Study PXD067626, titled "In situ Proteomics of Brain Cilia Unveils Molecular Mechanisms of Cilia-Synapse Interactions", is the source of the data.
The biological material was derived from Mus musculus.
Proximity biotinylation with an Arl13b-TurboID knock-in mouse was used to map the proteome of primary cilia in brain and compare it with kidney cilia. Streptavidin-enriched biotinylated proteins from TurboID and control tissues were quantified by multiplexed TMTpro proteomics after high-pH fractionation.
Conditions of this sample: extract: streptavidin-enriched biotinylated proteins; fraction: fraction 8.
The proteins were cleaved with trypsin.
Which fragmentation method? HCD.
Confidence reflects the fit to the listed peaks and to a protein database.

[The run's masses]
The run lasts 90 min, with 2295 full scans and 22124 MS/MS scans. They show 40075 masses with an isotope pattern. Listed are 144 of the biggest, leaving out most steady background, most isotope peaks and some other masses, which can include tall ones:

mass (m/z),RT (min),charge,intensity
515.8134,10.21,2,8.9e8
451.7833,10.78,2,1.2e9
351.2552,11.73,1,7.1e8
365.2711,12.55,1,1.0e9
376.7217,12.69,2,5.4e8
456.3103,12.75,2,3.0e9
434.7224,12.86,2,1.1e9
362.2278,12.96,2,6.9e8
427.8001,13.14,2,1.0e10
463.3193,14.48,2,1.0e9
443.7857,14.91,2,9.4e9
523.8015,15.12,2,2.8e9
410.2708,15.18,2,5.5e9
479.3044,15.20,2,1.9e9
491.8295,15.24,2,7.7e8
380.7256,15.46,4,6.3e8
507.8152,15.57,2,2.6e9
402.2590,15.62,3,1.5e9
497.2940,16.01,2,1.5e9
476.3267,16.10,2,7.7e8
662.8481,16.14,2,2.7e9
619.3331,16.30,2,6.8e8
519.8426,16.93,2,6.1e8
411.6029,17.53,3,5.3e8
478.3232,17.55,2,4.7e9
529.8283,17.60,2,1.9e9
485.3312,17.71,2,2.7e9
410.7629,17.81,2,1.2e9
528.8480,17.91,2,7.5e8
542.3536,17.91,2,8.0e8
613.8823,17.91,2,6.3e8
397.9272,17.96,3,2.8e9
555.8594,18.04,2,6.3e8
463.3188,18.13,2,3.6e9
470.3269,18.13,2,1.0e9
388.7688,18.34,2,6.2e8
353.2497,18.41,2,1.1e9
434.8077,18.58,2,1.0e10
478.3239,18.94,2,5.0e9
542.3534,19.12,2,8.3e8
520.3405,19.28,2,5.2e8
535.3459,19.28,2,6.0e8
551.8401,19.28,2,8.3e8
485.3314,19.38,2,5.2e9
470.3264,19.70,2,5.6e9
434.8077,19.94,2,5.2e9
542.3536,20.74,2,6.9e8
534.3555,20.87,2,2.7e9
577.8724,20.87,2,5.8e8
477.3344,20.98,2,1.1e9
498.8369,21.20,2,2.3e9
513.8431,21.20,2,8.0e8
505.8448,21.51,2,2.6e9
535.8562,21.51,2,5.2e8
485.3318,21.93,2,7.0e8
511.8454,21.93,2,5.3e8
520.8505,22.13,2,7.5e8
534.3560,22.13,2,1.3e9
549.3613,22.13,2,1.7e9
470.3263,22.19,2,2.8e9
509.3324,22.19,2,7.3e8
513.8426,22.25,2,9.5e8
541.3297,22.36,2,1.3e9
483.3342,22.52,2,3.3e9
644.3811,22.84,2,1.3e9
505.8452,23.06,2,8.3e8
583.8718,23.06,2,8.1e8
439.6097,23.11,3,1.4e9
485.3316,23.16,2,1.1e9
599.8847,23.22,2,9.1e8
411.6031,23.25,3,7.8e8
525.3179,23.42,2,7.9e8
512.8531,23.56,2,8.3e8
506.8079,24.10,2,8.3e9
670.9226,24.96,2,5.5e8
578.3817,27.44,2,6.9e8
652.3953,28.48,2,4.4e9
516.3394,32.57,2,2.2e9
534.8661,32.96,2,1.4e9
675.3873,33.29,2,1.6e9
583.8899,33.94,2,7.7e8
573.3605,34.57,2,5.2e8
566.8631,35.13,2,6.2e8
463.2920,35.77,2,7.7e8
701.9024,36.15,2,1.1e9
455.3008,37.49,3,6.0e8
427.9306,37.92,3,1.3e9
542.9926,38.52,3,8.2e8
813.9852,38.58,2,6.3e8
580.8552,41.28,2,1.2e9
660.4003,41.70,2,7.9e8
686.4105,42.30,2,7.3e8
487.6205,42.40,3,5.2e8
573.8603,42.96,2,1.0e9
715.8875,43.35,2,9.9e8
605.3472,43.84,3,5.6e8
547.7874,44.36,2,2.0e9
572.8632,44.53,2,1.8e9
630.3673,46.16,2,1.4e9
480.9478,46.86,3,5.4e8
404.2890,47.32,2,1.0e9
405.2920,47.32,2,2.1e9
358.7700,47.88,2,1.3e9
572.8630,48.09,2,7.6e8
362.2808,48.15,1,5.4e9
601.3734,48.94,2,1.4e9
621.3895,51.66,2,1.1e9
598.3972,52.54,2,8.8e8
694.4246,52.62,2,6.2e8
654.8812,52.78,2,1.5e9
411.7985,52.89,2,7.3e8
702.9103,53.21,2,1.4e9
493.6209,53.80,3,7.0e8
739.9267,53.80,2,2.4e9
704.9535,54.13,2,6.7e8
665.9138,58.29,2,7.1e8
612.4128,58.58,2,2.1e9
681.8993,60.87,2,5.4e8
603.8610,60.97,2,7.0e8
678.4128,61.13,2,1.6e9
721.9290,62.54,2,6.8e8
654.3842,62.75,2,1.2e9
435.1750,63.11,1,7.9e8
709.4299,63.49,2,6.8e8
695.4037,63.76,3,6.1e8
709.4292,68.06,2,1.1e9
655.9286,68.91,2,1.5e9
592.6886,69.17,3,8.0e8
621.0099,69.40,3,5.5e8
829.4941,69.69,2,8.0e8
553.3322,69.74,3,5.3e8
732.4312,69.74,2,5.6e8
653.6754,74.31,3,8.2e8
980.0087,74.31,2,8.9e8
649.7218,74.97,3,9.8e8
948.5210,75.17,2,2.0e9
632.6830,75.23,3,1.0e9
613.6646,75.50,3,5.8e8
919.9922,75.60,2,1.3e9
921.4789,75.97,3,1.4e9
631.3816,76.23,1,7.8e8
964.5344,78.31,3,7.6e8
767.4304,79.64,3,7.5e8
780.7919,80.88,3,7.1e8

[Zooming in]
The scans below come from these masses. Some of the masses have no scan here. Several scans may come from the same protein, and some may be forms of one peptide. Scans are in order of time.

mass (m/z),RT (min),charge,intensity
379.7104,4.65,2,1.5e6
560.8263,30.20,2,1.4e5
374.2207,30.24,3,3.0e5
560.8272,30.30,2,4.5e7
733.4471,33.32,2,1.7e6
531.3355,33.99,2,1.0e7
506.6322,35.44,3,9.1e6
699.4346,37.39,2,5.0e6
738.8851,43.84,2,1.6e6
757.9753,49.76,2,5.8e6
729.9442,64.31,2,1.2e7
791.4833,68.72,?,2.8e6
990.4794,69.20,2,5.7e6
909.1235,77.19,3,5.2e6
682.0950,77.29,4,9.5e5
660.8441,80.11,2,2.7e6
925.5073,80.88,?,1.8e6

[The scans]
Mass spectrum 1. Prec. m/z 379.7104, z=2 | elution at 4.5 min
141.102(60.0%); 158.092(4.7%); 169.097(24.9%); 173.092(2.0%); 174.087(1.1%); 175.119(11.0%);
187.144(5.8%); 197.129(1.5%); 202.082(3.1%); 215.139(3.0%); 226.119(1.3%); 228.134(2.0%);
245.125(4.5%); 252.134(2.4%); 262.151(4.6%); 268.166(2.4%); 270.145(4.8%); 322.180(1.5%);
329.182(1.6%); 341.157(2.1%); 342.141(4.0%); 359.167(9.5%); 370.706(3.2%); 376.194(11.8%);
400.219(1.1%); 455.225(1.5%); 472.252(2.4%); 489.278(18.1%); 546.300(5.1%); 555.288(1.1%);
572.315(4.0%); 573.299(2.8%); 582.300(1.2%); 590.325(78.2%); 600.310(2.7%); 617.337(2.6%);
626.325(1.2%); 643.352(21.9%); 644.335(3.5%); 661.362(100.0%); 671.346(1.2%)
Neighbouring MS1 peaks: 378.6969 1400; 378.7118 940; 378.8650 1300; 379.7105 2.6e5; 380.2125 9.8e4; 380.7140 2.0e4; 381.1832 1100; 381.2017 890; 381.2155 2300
Candidates: none found

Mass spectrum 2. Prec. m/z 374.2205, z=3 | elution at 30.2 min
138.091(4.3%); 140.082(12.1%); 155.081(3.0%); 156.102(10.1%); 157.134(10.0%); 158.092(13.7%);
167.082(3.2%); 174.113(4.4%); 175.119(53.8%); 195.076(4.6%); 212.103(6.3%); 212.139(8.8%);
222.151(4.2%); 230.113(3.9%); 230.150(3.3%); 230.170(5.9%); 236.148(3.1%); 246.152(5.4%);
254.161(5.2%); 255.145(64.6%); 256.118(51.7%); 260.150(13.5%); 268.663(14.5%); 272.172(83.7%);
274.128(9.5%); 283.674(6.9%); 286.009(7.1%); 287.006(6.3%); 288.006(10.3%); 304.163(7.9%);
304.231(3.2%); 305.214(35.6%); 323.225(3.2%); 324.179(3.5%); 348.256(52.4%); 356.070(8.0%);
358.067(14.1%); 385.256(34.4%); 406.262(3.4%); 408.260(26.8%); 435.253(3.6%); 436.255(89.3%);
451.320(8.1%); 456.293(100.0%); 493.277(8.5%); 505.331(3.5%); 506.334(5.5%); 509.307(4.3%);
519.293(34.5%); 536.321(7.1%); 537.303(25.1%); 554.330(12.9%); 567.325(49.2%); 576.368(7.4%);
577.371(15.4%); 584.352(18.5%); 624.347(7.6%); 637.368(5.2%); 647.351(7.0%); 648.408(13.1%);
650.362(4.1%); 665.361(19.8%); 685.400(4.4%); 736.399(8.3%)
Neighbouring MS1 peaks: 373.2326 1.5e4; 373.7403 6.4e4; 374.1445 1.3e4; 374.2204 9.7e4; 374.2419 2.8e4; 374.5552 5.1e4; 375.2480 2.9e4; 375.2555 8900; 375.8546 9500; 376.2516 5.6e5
Candidates:
- [TMTpro]-MTQALPR 0.99
Peak annotations:
y(1)-NH3	158.092
y(1)	175.119
internal TQ-H2O	212.103
internal TQ	230.113
y(2)-H2O	254.161
y(2)-NH3	255.145
y(2)	272.172
intact tag	305.214
y(3)	385.256
a(1)	408.260
b(1)	436.255
y(4)	456.293
a(2)	509.307
b(2)-H2O	519.293
b(2)	537.303
y(5)-NH3	567.325
y(5)	584.352
a(3)	637.368
b(3)-H2O	647.351
b(3)	665.361
y(6)	685.400
b(4)	736.399

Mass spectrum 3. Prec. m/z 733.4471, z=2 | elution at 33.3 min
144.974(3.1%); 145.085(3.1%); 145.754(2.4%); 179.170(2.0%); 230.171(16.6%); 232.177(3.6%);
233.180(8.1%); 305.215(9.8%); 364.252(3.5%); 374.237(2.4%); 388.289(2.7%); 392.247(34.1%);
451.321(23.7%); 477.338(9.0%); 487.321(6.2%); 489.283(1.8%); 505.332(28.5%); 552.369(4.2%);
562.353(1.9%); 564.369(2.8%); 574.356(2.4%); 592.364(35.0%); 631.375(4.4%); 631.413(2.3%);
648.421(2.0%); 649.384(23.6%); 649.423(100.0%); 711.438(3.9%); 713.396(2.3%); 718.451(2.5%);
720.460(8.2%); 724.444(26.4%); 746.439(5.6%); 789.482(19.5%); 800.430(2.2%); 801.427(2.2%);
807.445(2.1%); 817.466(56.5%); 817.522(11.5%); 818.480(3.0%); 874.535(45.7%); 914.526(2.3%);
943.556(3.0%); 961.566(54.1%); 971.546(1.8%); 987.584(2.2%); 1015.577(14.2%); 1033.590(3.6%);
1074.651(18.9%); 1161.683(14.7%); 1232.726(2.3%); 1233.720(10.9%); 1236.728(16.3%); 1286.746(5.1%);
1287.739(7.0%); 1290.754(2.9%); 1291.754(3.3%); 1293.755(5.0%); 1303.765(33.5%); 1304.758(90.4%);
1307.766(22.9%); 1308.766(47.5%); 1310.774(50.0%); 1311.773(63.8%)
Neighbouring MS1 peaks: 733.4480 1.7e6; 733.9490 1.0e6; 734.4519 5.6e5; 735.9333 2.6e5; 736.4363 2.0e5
Candidates:
- [TMTpro]-SISGPAPTK[TMTpro] 0.99
Peak annotations:
intact tag	305.215
a(1)	364.252
b(1)	392.247
y(1)	451.321
a(2)	477.338
b(2)-H2O	487.321
b(2)	505.332
y(2)	552.369
a(3)	564.369
b(3)-H2O	574.356
b(3)	592.364
b(4)-H2O	631.375
y(3)-H2O	631.413
b(4)	649.384
y(3)	649.423
y(4)	720.460
precursor-H2O^2+	724.444
b(5)	746.439
y(6)	874.535
b(7)	914.526
y(7)-H2O	943.556
y(7)	961.566
a(8)	987.584
b(8)	1015.577
y(8)	1074.651

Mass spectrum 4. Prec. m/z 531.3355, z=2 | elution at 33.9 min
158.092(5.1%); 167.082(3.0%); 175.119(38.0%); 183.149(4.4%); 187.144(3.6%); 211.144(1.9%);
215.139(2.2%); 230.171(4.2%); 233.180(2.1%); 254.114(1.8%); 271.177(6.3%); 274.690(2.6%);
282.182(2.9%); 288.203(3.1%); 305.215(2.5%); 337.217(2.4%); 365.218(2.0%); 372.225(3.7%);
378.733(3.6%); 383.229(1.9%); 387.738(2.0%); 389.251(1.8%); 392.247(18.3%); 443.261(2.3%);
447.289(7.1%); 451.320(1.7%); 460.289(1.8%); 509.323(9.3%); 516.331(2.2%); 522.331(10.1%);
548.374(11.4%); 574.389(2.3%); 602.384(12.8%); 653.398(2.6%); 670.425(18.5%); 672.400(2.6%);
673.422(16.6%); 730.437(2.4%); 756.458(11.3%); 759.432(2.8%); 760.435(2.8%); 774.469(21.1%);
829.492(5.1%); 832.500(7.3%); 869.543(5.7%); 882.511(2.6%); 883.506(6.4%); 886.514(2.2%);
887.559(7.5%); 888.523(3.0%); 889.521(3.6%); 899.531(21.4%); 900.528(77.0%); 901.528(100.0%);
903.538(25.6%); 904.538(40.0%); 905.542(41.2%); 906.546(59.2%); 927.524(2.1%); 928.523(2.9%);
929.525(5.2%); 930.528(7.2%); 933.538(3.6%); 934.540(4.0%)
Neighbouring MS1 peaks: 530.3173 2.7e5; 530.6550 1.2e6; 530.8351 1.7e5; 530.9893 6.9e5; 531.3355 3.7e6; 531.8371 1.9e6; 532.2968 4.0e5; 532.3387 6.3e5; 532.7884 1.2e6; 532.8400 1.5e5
Candidates:
- [TMTpro]-SPIATIR 0.99
Peak annotations:
y(1)-NH3	158.092
y(1)	175.119
y(2)-NH3	271.177
internal PIA	282.182
y(2)	288.203
intact tag	305.215
y(3)-NH3	372.225
internal PIAT	383.229
y(3)	389.251
b(1)	392.247
y(4)-NH3	443.261
y(4)	460.289
precursor-H2O^2+	522.331
a(3)	574.389
b(3)	602.384
y(6)-NH3	653.398
y(6)	670.425
b(4)	673.422
b(5)-H2O	756.458
b(5)	774.469
b(6)-H2O	869.543
b(6)	887.559

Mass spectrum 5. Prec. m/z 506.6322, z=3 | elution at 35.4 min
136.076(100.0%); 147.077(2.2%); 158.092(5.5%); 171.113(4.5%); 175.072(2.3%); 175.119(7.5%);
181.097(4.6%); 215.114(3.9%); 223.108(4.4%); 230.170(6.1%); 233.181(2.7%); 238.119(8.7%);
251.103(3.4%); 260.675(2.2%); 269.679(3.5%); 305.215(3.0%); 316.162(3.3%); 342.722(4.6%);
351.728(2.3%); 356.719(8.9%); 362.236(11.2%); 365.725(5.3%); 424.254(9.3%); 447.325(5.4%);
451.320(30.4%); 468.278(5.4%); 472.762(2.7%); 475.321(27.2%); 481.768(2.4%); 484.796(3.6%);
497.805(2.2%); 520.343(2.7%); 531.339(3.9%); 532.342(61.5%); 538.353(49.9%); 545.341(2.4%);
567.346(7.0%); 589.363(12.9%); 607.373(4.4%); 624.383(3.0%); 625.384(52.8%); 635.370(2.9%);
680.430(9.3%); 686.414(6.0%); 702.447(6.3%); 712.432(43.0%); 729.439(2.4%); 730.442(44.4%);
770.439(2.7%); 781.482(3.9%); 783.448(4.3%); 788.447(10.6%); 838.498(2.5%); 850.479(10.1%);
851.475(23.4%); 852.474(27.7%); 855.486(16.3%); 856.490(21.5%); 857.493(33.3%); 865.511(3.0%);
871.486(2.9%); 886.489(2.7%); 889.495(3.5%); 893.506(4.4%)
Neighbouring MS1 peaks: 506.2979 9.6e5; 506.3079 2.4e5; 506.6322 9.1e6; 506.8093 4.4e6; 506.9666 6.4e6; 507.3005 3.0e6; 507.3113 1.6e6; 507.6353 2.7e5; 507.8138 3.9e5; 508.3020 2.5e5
Candidates:
- [TMTpro]-GIGPTYSSK[TMTpro] 0.99
Peak annotations:
immonium Y	136.076
internal SS-CO	147.077
internal IG	171.113
internal SS	175.072
internal YS-CO	223.108
internal YS	251.103
y(2)-H2O^2+	260.675
y(2)^2+	269.679
intact tag	305.215
b(1)	362.236
a(2)	447.325
y(1)	451.320
b(2)	475.321
y(2)-H2O	520.343
b(3)	532.342
y(2)	538.353
y(3)-H2O	607.373
y(3)	625.384
a(5)	702.447
b(5)-H2O	712.432
b(5)	730.442
y(4)-H2O	770.439
y(4)	788.447
a(6)	865.511
y(5)-H2O	871.486
y(5)	889.495
b(6)	893.506

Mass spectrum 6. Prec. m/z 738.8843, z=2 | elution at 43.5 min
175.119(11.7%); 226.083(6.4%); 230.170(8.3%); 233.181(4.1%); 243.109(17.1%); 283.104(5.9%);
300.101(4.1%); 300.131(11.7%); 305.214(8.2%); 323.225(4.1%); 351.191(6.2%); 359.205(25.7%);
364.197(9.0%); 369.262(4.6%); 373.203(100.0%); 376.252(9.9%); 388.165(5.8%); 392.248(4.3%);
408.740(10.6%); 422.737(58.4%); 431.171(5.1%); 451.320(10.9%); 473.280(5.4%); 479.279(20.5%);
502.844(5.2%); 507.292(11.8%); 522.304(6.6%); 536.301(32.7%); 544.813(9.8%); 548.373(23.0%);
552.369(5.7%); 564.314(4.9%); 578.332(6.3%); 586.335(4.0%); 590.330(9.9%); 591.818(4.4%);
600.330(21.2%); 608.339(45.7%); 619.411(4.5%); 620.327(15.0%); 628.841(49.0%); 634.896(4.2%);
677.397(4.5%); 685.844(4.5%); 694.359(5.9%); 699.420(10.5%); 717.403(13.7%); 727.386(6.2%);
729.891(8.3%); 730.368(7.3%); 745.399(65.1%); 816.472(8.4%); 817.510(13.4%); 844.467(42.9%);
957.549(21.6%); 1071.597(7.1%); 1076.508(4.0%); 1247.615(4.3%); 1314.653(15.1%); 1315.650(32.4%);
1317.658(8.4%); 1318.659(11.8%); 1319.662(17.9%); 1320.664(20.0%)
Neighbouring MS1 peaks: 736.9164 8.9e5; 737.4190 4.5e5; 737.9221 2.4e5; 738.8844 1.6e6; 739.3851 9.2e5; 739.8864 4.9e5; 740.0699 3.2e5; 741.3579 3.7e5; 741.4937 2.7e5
Candidates:
- [TMTpro]-AMTHVINQGMA 0.99
Peak annotations:
internal NQ	243.109
internal NQG	300.131
intact tag	305.214
b(1)	376.252
y(4)-H2O	388.165
b(5)^2+	422.737
internal NQGM	431.171
b(6)^2+	479.279
b(2)	507.292
b(7)^2+	536.301
b(3)-H2O	590.330
b(8)-NH3^2+	591.818
b(8)^2+	600.330
b(3)	608.339
b(9)-NH3^2+	620.327
b(9)^2+	628.841
b(10)-NH3^2+	685.844
b(10)^2+	694.359
a(4)	717.403
b(4)-H2O	727.386
precursor-NH3^2+	730.368
b(4)	745.399
a(5)	816.472
b(5)	844.467
b(6)	957.549
b(7)	1071.597

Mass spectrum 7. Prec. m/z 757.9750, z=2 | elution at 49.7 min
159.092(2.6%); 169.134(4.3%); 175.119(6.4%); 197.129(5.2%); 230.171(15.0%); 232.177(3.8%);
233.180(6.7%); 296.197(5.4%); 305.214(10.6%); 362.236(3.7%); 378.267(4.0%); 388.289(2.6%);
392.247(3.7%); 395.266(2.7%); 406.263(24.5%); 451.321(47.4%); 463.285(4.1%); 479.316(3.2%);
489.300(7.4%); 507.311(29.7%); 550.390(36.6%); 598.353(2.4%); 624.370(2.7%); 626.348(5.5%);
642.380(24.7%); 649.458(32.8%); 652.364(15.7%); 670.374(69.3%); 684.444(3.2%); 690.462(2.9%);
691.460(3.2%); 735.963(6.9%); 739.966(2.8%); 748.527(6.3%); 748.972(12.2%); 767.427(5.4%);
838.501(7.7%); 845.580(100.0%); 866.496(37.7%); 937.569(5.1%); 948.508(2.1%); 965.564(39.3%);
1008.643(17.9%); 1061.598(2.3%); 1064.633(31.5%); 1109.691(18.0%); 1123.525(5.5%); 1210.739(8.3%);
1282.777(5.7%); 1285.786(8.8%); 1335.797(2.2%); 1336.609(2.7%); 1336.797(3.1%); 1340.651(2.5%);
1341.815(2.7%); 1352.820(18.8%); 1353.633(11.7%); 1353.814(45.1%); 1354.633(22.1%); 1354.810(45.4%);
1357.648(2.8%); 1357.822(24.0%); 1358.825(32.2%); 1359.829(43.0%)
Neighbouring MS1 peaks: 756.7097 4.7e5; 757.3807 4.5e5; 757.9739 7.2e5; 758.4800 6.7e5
Candidates:
- [TMTpro]-TTYPVVVK[TMTpro] 0.99
Peak annotations:
internal PV-CO	169.134
internal PV	197.129
internal PVV	296.197
intact tag	305.214
a(1)	378.267
internal PVVV	395.266
b(1)	406.263
y(1)	451.321
a(2)	479.316
b(2)-H2O	489.300
b(2)	507.311
y(2)	550.390
a(3)	642.380
y(3)	649.458
b(3)-H2O	652.364
b(3)	670.374
y(4)	748.527
precursor-H2O^2+	748.972
b(4)	767.427
a(5)	838.501
y(5)	845.580
b(5)	866.496
a(6)	937.569
b(6)	965.564
y(6)	1008.643
b(7)	1064.633
y(7)	1109.691

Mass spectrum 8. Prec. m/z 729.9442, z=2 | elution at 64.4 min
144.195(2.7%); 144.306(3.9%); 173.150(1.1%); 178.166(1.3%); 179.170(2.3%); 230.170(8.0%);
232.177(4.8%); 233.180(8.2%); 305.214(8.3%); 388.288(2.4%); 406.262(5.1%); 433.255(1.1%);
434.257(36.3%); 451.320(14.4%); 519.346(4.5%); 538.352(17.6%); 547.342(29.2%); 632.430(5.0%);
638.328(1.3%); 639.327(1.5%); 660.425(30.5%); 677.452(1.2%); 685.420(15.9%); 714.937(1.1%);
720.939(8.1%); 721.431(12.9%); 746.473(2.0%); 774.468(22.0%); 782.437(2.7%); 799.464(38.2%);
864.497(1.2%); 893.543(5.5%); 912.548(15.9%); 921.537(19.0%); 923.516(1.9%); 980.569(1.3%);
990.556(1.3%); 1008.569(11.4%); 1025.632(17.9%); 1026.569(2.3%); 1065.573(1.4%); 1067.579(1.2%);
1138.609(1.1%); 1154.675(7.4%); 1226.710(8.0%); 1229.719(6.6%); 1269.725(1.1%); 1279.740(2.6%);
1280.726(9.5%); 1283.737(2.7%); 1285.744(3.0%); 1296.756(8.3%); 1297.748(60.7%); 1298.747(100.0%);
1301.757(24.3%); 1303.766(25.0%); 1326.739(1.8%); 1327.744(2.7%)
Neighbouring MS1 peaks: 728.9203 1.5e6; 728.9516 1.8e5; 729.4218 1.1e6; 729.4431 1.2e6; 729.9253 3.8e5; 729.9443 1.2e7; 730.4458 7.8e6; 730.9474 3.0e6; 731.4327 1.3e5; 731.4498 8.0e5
Candidates:
- [TMTpro]-ELINFSK[TMTpro] 0.99
Peak annotations:
intact tag	305.214
a(1)	406.262
b(1)	434.257
y(1)	451.320
a(2)	519.346
y(2)	538.352
b(2)	547.342
a(3)	632.430
b(3)	660.425
y(3)	685.420
precursor-H2O^2+	720.939
precursor-NH3^2+	721.431
a(4)	746.473
b(4)	774.468
y(4)-NH3	782.437
y(4)	799.464
a(5)	893.543
y(5)	912.548
b(5)	921.537
a(6)	980.569
b(6)-H2O	990.556
b(6)	1008.569
y(6)	1025.632

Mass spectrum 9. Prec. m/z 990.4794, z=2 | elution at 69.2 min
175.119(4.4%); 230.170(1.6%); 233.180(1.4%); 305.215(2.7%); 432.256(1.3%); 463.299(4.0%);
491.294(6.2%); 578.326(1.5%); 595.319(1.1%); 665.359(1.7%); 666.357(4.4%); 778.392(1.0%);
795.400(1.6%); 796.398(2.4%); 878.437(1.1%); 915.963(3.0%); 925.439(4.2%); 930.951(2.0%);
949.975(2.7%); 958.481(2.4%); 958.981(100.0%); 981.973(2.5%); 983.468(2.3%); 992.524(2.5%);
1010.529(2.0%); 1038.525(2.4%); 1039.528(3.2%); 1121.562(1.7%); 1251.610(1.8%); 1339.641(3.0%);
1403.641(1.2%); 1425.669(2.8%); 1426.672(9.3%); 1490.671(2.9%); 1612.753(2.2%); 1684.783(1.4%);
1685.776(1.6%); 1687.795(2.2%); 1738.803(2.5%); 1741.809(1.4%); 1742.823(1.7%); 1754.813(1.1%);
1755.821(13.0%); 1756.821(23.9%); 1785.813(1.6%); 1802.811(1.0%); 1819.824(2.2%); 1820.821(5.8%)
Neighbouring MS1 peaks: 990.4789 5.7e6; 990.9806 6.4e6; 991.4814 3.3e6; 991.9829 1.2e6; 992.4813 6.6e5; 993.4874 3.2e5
Candidates:
- [TMTpro]-WSSMEIM[Oxidation]EAYSVAR 0.99
Peak annotations:
y(1)	175.119
intact tag	305.215
y(4)	432.256
a(1)	463.299
b(1)	491.294
b(2)	578.326
y(5)	595.319
b(3)	665.359
y(6)	666.357
b(4)-H2O	778.392
y(7)	795.400
b(4)	796.398
y(8)-CH4SO	878.437
b(5)	925.439
precursor-CH4SO^2+	958.481
precursor-NH3^2+	981.973
a(6)	1010.529
b(6)	1038.525
b(7)-CH4SO	1121.562
y(11)-CH4SO	1251.610
y(13)-CH4SO	1425.669

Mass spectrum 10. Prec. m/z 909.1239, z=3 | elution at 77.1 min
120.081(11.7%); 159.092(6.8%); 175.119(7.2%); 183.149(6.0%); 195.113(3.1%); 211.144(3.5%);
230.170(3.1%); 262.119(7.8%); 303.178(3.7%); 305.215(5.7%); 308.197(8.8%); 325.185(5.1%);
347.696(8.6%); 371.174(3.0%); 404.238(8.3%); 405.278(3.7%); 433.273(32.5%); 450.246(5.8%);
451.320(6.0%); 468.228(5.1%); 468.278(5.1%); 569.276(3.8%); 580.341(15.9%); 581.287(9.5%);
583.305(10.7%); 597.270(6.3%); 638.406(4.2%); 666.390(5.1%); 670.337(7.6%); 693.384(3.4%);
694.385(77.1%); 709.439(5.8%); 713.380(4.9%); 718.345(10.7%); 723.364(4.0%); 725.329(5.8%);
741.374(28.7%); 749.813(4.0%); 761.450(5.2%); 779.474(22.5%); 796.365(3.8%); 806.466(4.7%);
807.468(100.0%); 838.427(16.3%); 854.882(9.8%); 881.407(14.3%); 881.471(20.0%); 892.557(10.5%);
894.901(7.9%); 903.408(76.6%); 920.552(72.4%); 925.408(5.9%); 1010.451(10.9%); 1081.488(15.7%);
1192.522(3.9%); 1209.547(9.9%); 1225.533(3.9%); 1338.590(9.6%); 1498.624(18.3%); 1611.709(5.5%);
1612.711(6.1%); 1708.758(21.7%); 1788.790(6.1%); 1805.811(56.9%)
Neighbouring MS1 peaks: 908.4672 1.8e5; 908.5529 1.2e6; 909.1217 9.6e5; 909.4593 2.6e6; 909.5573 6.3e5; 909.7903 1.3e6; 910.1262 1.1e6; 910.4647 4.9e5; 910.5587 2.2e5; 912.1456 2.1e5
Candidates:
- [TMTpro]-QFNLIPPIC[Carbamidomethyl]EQAEYHMFQR 0.99
Peak annotations:
immonium F	120.081
y(1)	175.119
internal IP-CO	183.149
internal PP	195.113
internal IP	211.144
internal FN	262.119
y(2)	303.178
intact tag	305.215
internal IPP	308.197
internal PIC[Carbamidomethyl]	371.174
a(1)	405.278
b(1)	433.273
y(3)	450.246
internal PPIC[Carbamidomethyl]	468.228
b(2)	580.341
y(4)	581.287
internal PPIC[Carbamidomethyl]E	597.270
a(3)	666.390
b(3)	694.385
y(5)	718.345
internal PPIC[Carbamidomethyl]EQ	725.329
y(11)^2+	749.813
a(4)	779.474
b(4)	807.468
y(13)^2+	854.882
y(6)	881.407
a(5)	892.557
y(14)-NH3^2+	894.901
y(14)^2+	903.408
b(5)	920.552
y(7)	1010.451
y(8)	1081.488
y(9)-NH3	1192.522
y(9)	1209.547
y(10)	1338.590
y(11)	1498.624
y(12)	1611.709
y(12) M+1	1612.711
y(13)	1708.758
y(14)-NH3	1788.790
y(14)	1805.811

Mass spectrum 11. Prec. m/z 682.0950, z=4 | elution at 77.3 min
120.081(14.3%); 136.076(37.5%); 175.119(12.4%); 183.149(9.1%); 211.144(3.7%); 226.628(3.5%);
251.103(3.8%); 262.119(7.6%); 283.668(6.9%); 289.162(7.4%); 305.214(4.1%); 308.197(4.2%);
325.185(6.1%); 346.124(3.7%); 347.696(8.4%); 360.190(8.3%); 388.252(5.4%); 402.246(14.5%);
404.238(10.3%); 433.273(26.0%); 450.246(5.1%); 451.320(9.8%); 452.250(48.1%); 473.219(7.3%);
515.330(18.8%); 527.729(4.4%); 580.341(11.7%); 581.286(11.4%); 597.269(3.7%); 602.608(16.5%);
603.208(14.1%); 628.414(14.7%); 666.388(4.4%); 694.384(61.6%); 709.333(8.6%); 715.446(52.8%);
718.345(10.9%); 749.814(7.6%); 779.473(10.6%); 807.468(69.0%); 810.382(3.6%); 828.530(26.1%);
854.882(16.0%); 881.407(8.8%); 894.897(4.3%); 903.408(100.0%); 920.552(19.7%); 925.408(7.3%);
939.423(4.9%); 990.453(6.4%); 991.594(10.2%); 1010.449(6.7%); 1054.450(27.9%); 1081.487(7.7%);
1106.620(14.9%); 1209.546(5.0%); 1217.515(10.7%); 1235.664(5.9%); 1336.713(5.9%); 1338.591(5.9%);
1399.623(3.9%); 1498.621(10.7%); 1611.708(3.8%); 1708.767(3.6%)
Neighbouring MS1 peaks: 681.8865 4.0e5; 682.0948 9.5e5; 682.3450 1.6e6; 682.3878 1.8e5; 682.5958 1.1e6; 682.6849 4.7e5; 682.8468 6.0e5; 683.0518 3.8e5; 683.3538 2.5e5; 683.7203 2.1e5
The same neutral mass as scan 10, at another charge and at about the same time. Recurring here: that scan's y(9), y(10), y(11), y(11)^2+, y(12), y(13), y(13)^2+ and y(14)^2+.
Candidates:
- [TMTpro]-QFNLIPPIC[Carbamidomethyl]EQAEYHMFQR 0.99
Peak annotations:
immonium F	120.081
immonium Y	136.076
y(1)	175.119
internal IP-CO	183.149
internal IP	211.144
internal FN	262.119
intact tag	305.214
internal IPP	308.197
b(1)	433.273
y(3)	450.246
b(2)	580.341
y(4)	581.286
internal PPIC[Carbamidomethyl]E	597.269
y(14)^3+	602.608
a(3)	666.388
b(3)	694.384
y(5)	718.345
y(11)^2+	749.814
a(4)	779.473
b(4)	807.468
y(13)^2+	854.882
y(6)	881.407
y(14)-NH3^2+	894.897
y(14)^2+	903.408
b(5)	920.552
y(7)	1010.449
y(8)	1081.487
y(9)	1209.546
y(10)	1338.591
y(11)	1498.621
y(12)	1611.708
y(13)	1708.767

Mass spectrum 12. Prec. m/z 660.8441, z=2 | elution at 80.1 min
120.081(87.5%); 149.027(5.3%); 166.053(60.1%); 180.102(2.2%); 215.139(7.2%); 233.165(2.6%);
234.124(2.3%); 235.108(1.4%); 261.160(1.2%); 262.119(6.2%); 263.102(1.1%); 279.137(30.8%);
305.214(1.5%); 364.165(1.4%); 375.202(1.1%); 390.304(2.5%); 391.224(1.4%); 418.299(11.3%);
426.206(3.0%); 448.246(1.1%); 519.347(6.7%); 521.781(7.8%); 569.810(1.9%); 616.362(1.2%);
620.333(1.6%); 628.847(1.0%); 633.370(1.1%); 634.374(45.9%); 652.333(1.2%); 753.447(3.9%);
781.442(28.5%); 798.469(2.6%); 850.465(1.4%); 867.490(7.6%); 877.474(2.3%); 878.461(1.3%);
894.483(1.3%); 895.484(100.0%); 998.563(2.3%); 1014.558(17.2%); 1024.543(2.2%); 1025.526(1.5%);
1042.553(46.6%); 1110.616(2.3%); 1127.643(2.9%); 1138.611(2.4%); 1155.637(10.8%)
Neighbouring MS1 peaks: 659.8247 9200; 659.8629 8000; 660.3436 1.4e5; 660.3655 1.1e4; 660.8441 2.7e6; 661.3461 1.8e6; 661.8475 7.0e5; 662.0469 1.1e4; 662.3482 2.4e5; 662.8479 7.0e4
Candidates:
- [TMTpro]-LTDFNFLM[Oxidation] 0.99
Peak annotations:
immonium F	120.081
y(1)	166.053
y(2)-CH4SO	215.139
internal FL-CO	233.165
internal FN-CO	234.124
internal DF-CO	235.108
internal FL	261.160
internal FN	262.119
internal DF	263.102
y(2)	279.137
intact tag	305.214
internal NFL	375.202
a(1)	390.304
b(1)	418.299
y(3)	426.206
b(2)	519.347
b(3)-H2O	616.362
precursor-CH4SO^2+	628.847
b(3)	634.374
precursor-NH3^2+	652.333
a(4)	753.447
b(4)	781.442
a(5)	867.490
b(5)-H2O	877.474
b(5)-NH3	878.461
b(5)	895.484
a(6)	1014.558
b(6)-H2O	1024.543
b(6)-NH3	1025.526
b(6)	1042.553
a(7)	1127.643
b(7)-NH3	1138.611
b(7)	1155.637

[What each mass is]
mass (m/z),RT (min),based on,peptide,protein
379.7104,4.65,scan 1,no label,-
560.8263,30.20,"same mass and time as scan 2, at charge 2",[TMTpro]-MTQALPR,Syn1
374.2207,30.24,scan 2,[TMTpro]-MTQALPR,Syn1
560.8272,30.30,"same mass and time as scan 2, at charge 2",[TMTpro]-MTQALPR,Syn1
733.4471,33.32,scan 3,[TMTpro]-SISGPAPTK[TMTpro],Syn1
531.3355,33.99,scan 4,[TMTpro]-SPIATIR,Wdr37
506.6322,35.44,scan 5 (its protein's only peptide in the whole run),[TMTpro]-GIGPTYSSK[TMTpro],Adss1 (rests on one peptide)
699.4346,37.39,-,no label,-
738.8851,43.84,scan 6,[TMTpro]-AMTHVINQGMA,Kcnab2 (or a close relative)
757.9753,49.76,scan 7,[TMTpro]-TTYPVVVK[TMTpro],Syn1
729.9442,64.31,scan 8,[TMTpro]-ELINFSK[TMTpro],Sos1
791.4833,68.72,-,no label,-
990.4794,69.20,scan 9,[TMTpro]-WSSMEIM[Oxidation]EAYSVAR,Kcnab2
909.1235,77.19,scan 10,[TMTpro]-QFNLIPPIC[Carbamidomethyl]EQAEYHMFQR,Kcnab2
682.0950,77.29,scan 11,[TMTpro]-QFNLIPPIC[Carbamidomethyl]EQAEYHMFQR,Kcnab2
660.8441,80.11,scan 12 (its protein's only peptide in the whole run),[TMTpro]-LTDFNFLM[Oxidation],Prkcb (or a close relative) (rests on one peptide)
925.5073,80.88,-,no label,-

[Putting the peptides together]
- Scans 2, 3 and 7: 3 peptides of Synapsin-1 (Syn1, O88935). These scans cover residues 262-269, 414-420 and 568-576 of its 706 residues.
- Scans 6, 9, 10 and 11: 3 peptides of Voltage-gated potassium channel subunit beta-2 (Kcnab2, P62482). These scans cover residues 172-182 and 190-222 of its 367 residues. 1 of the peptides could also come from a close relative.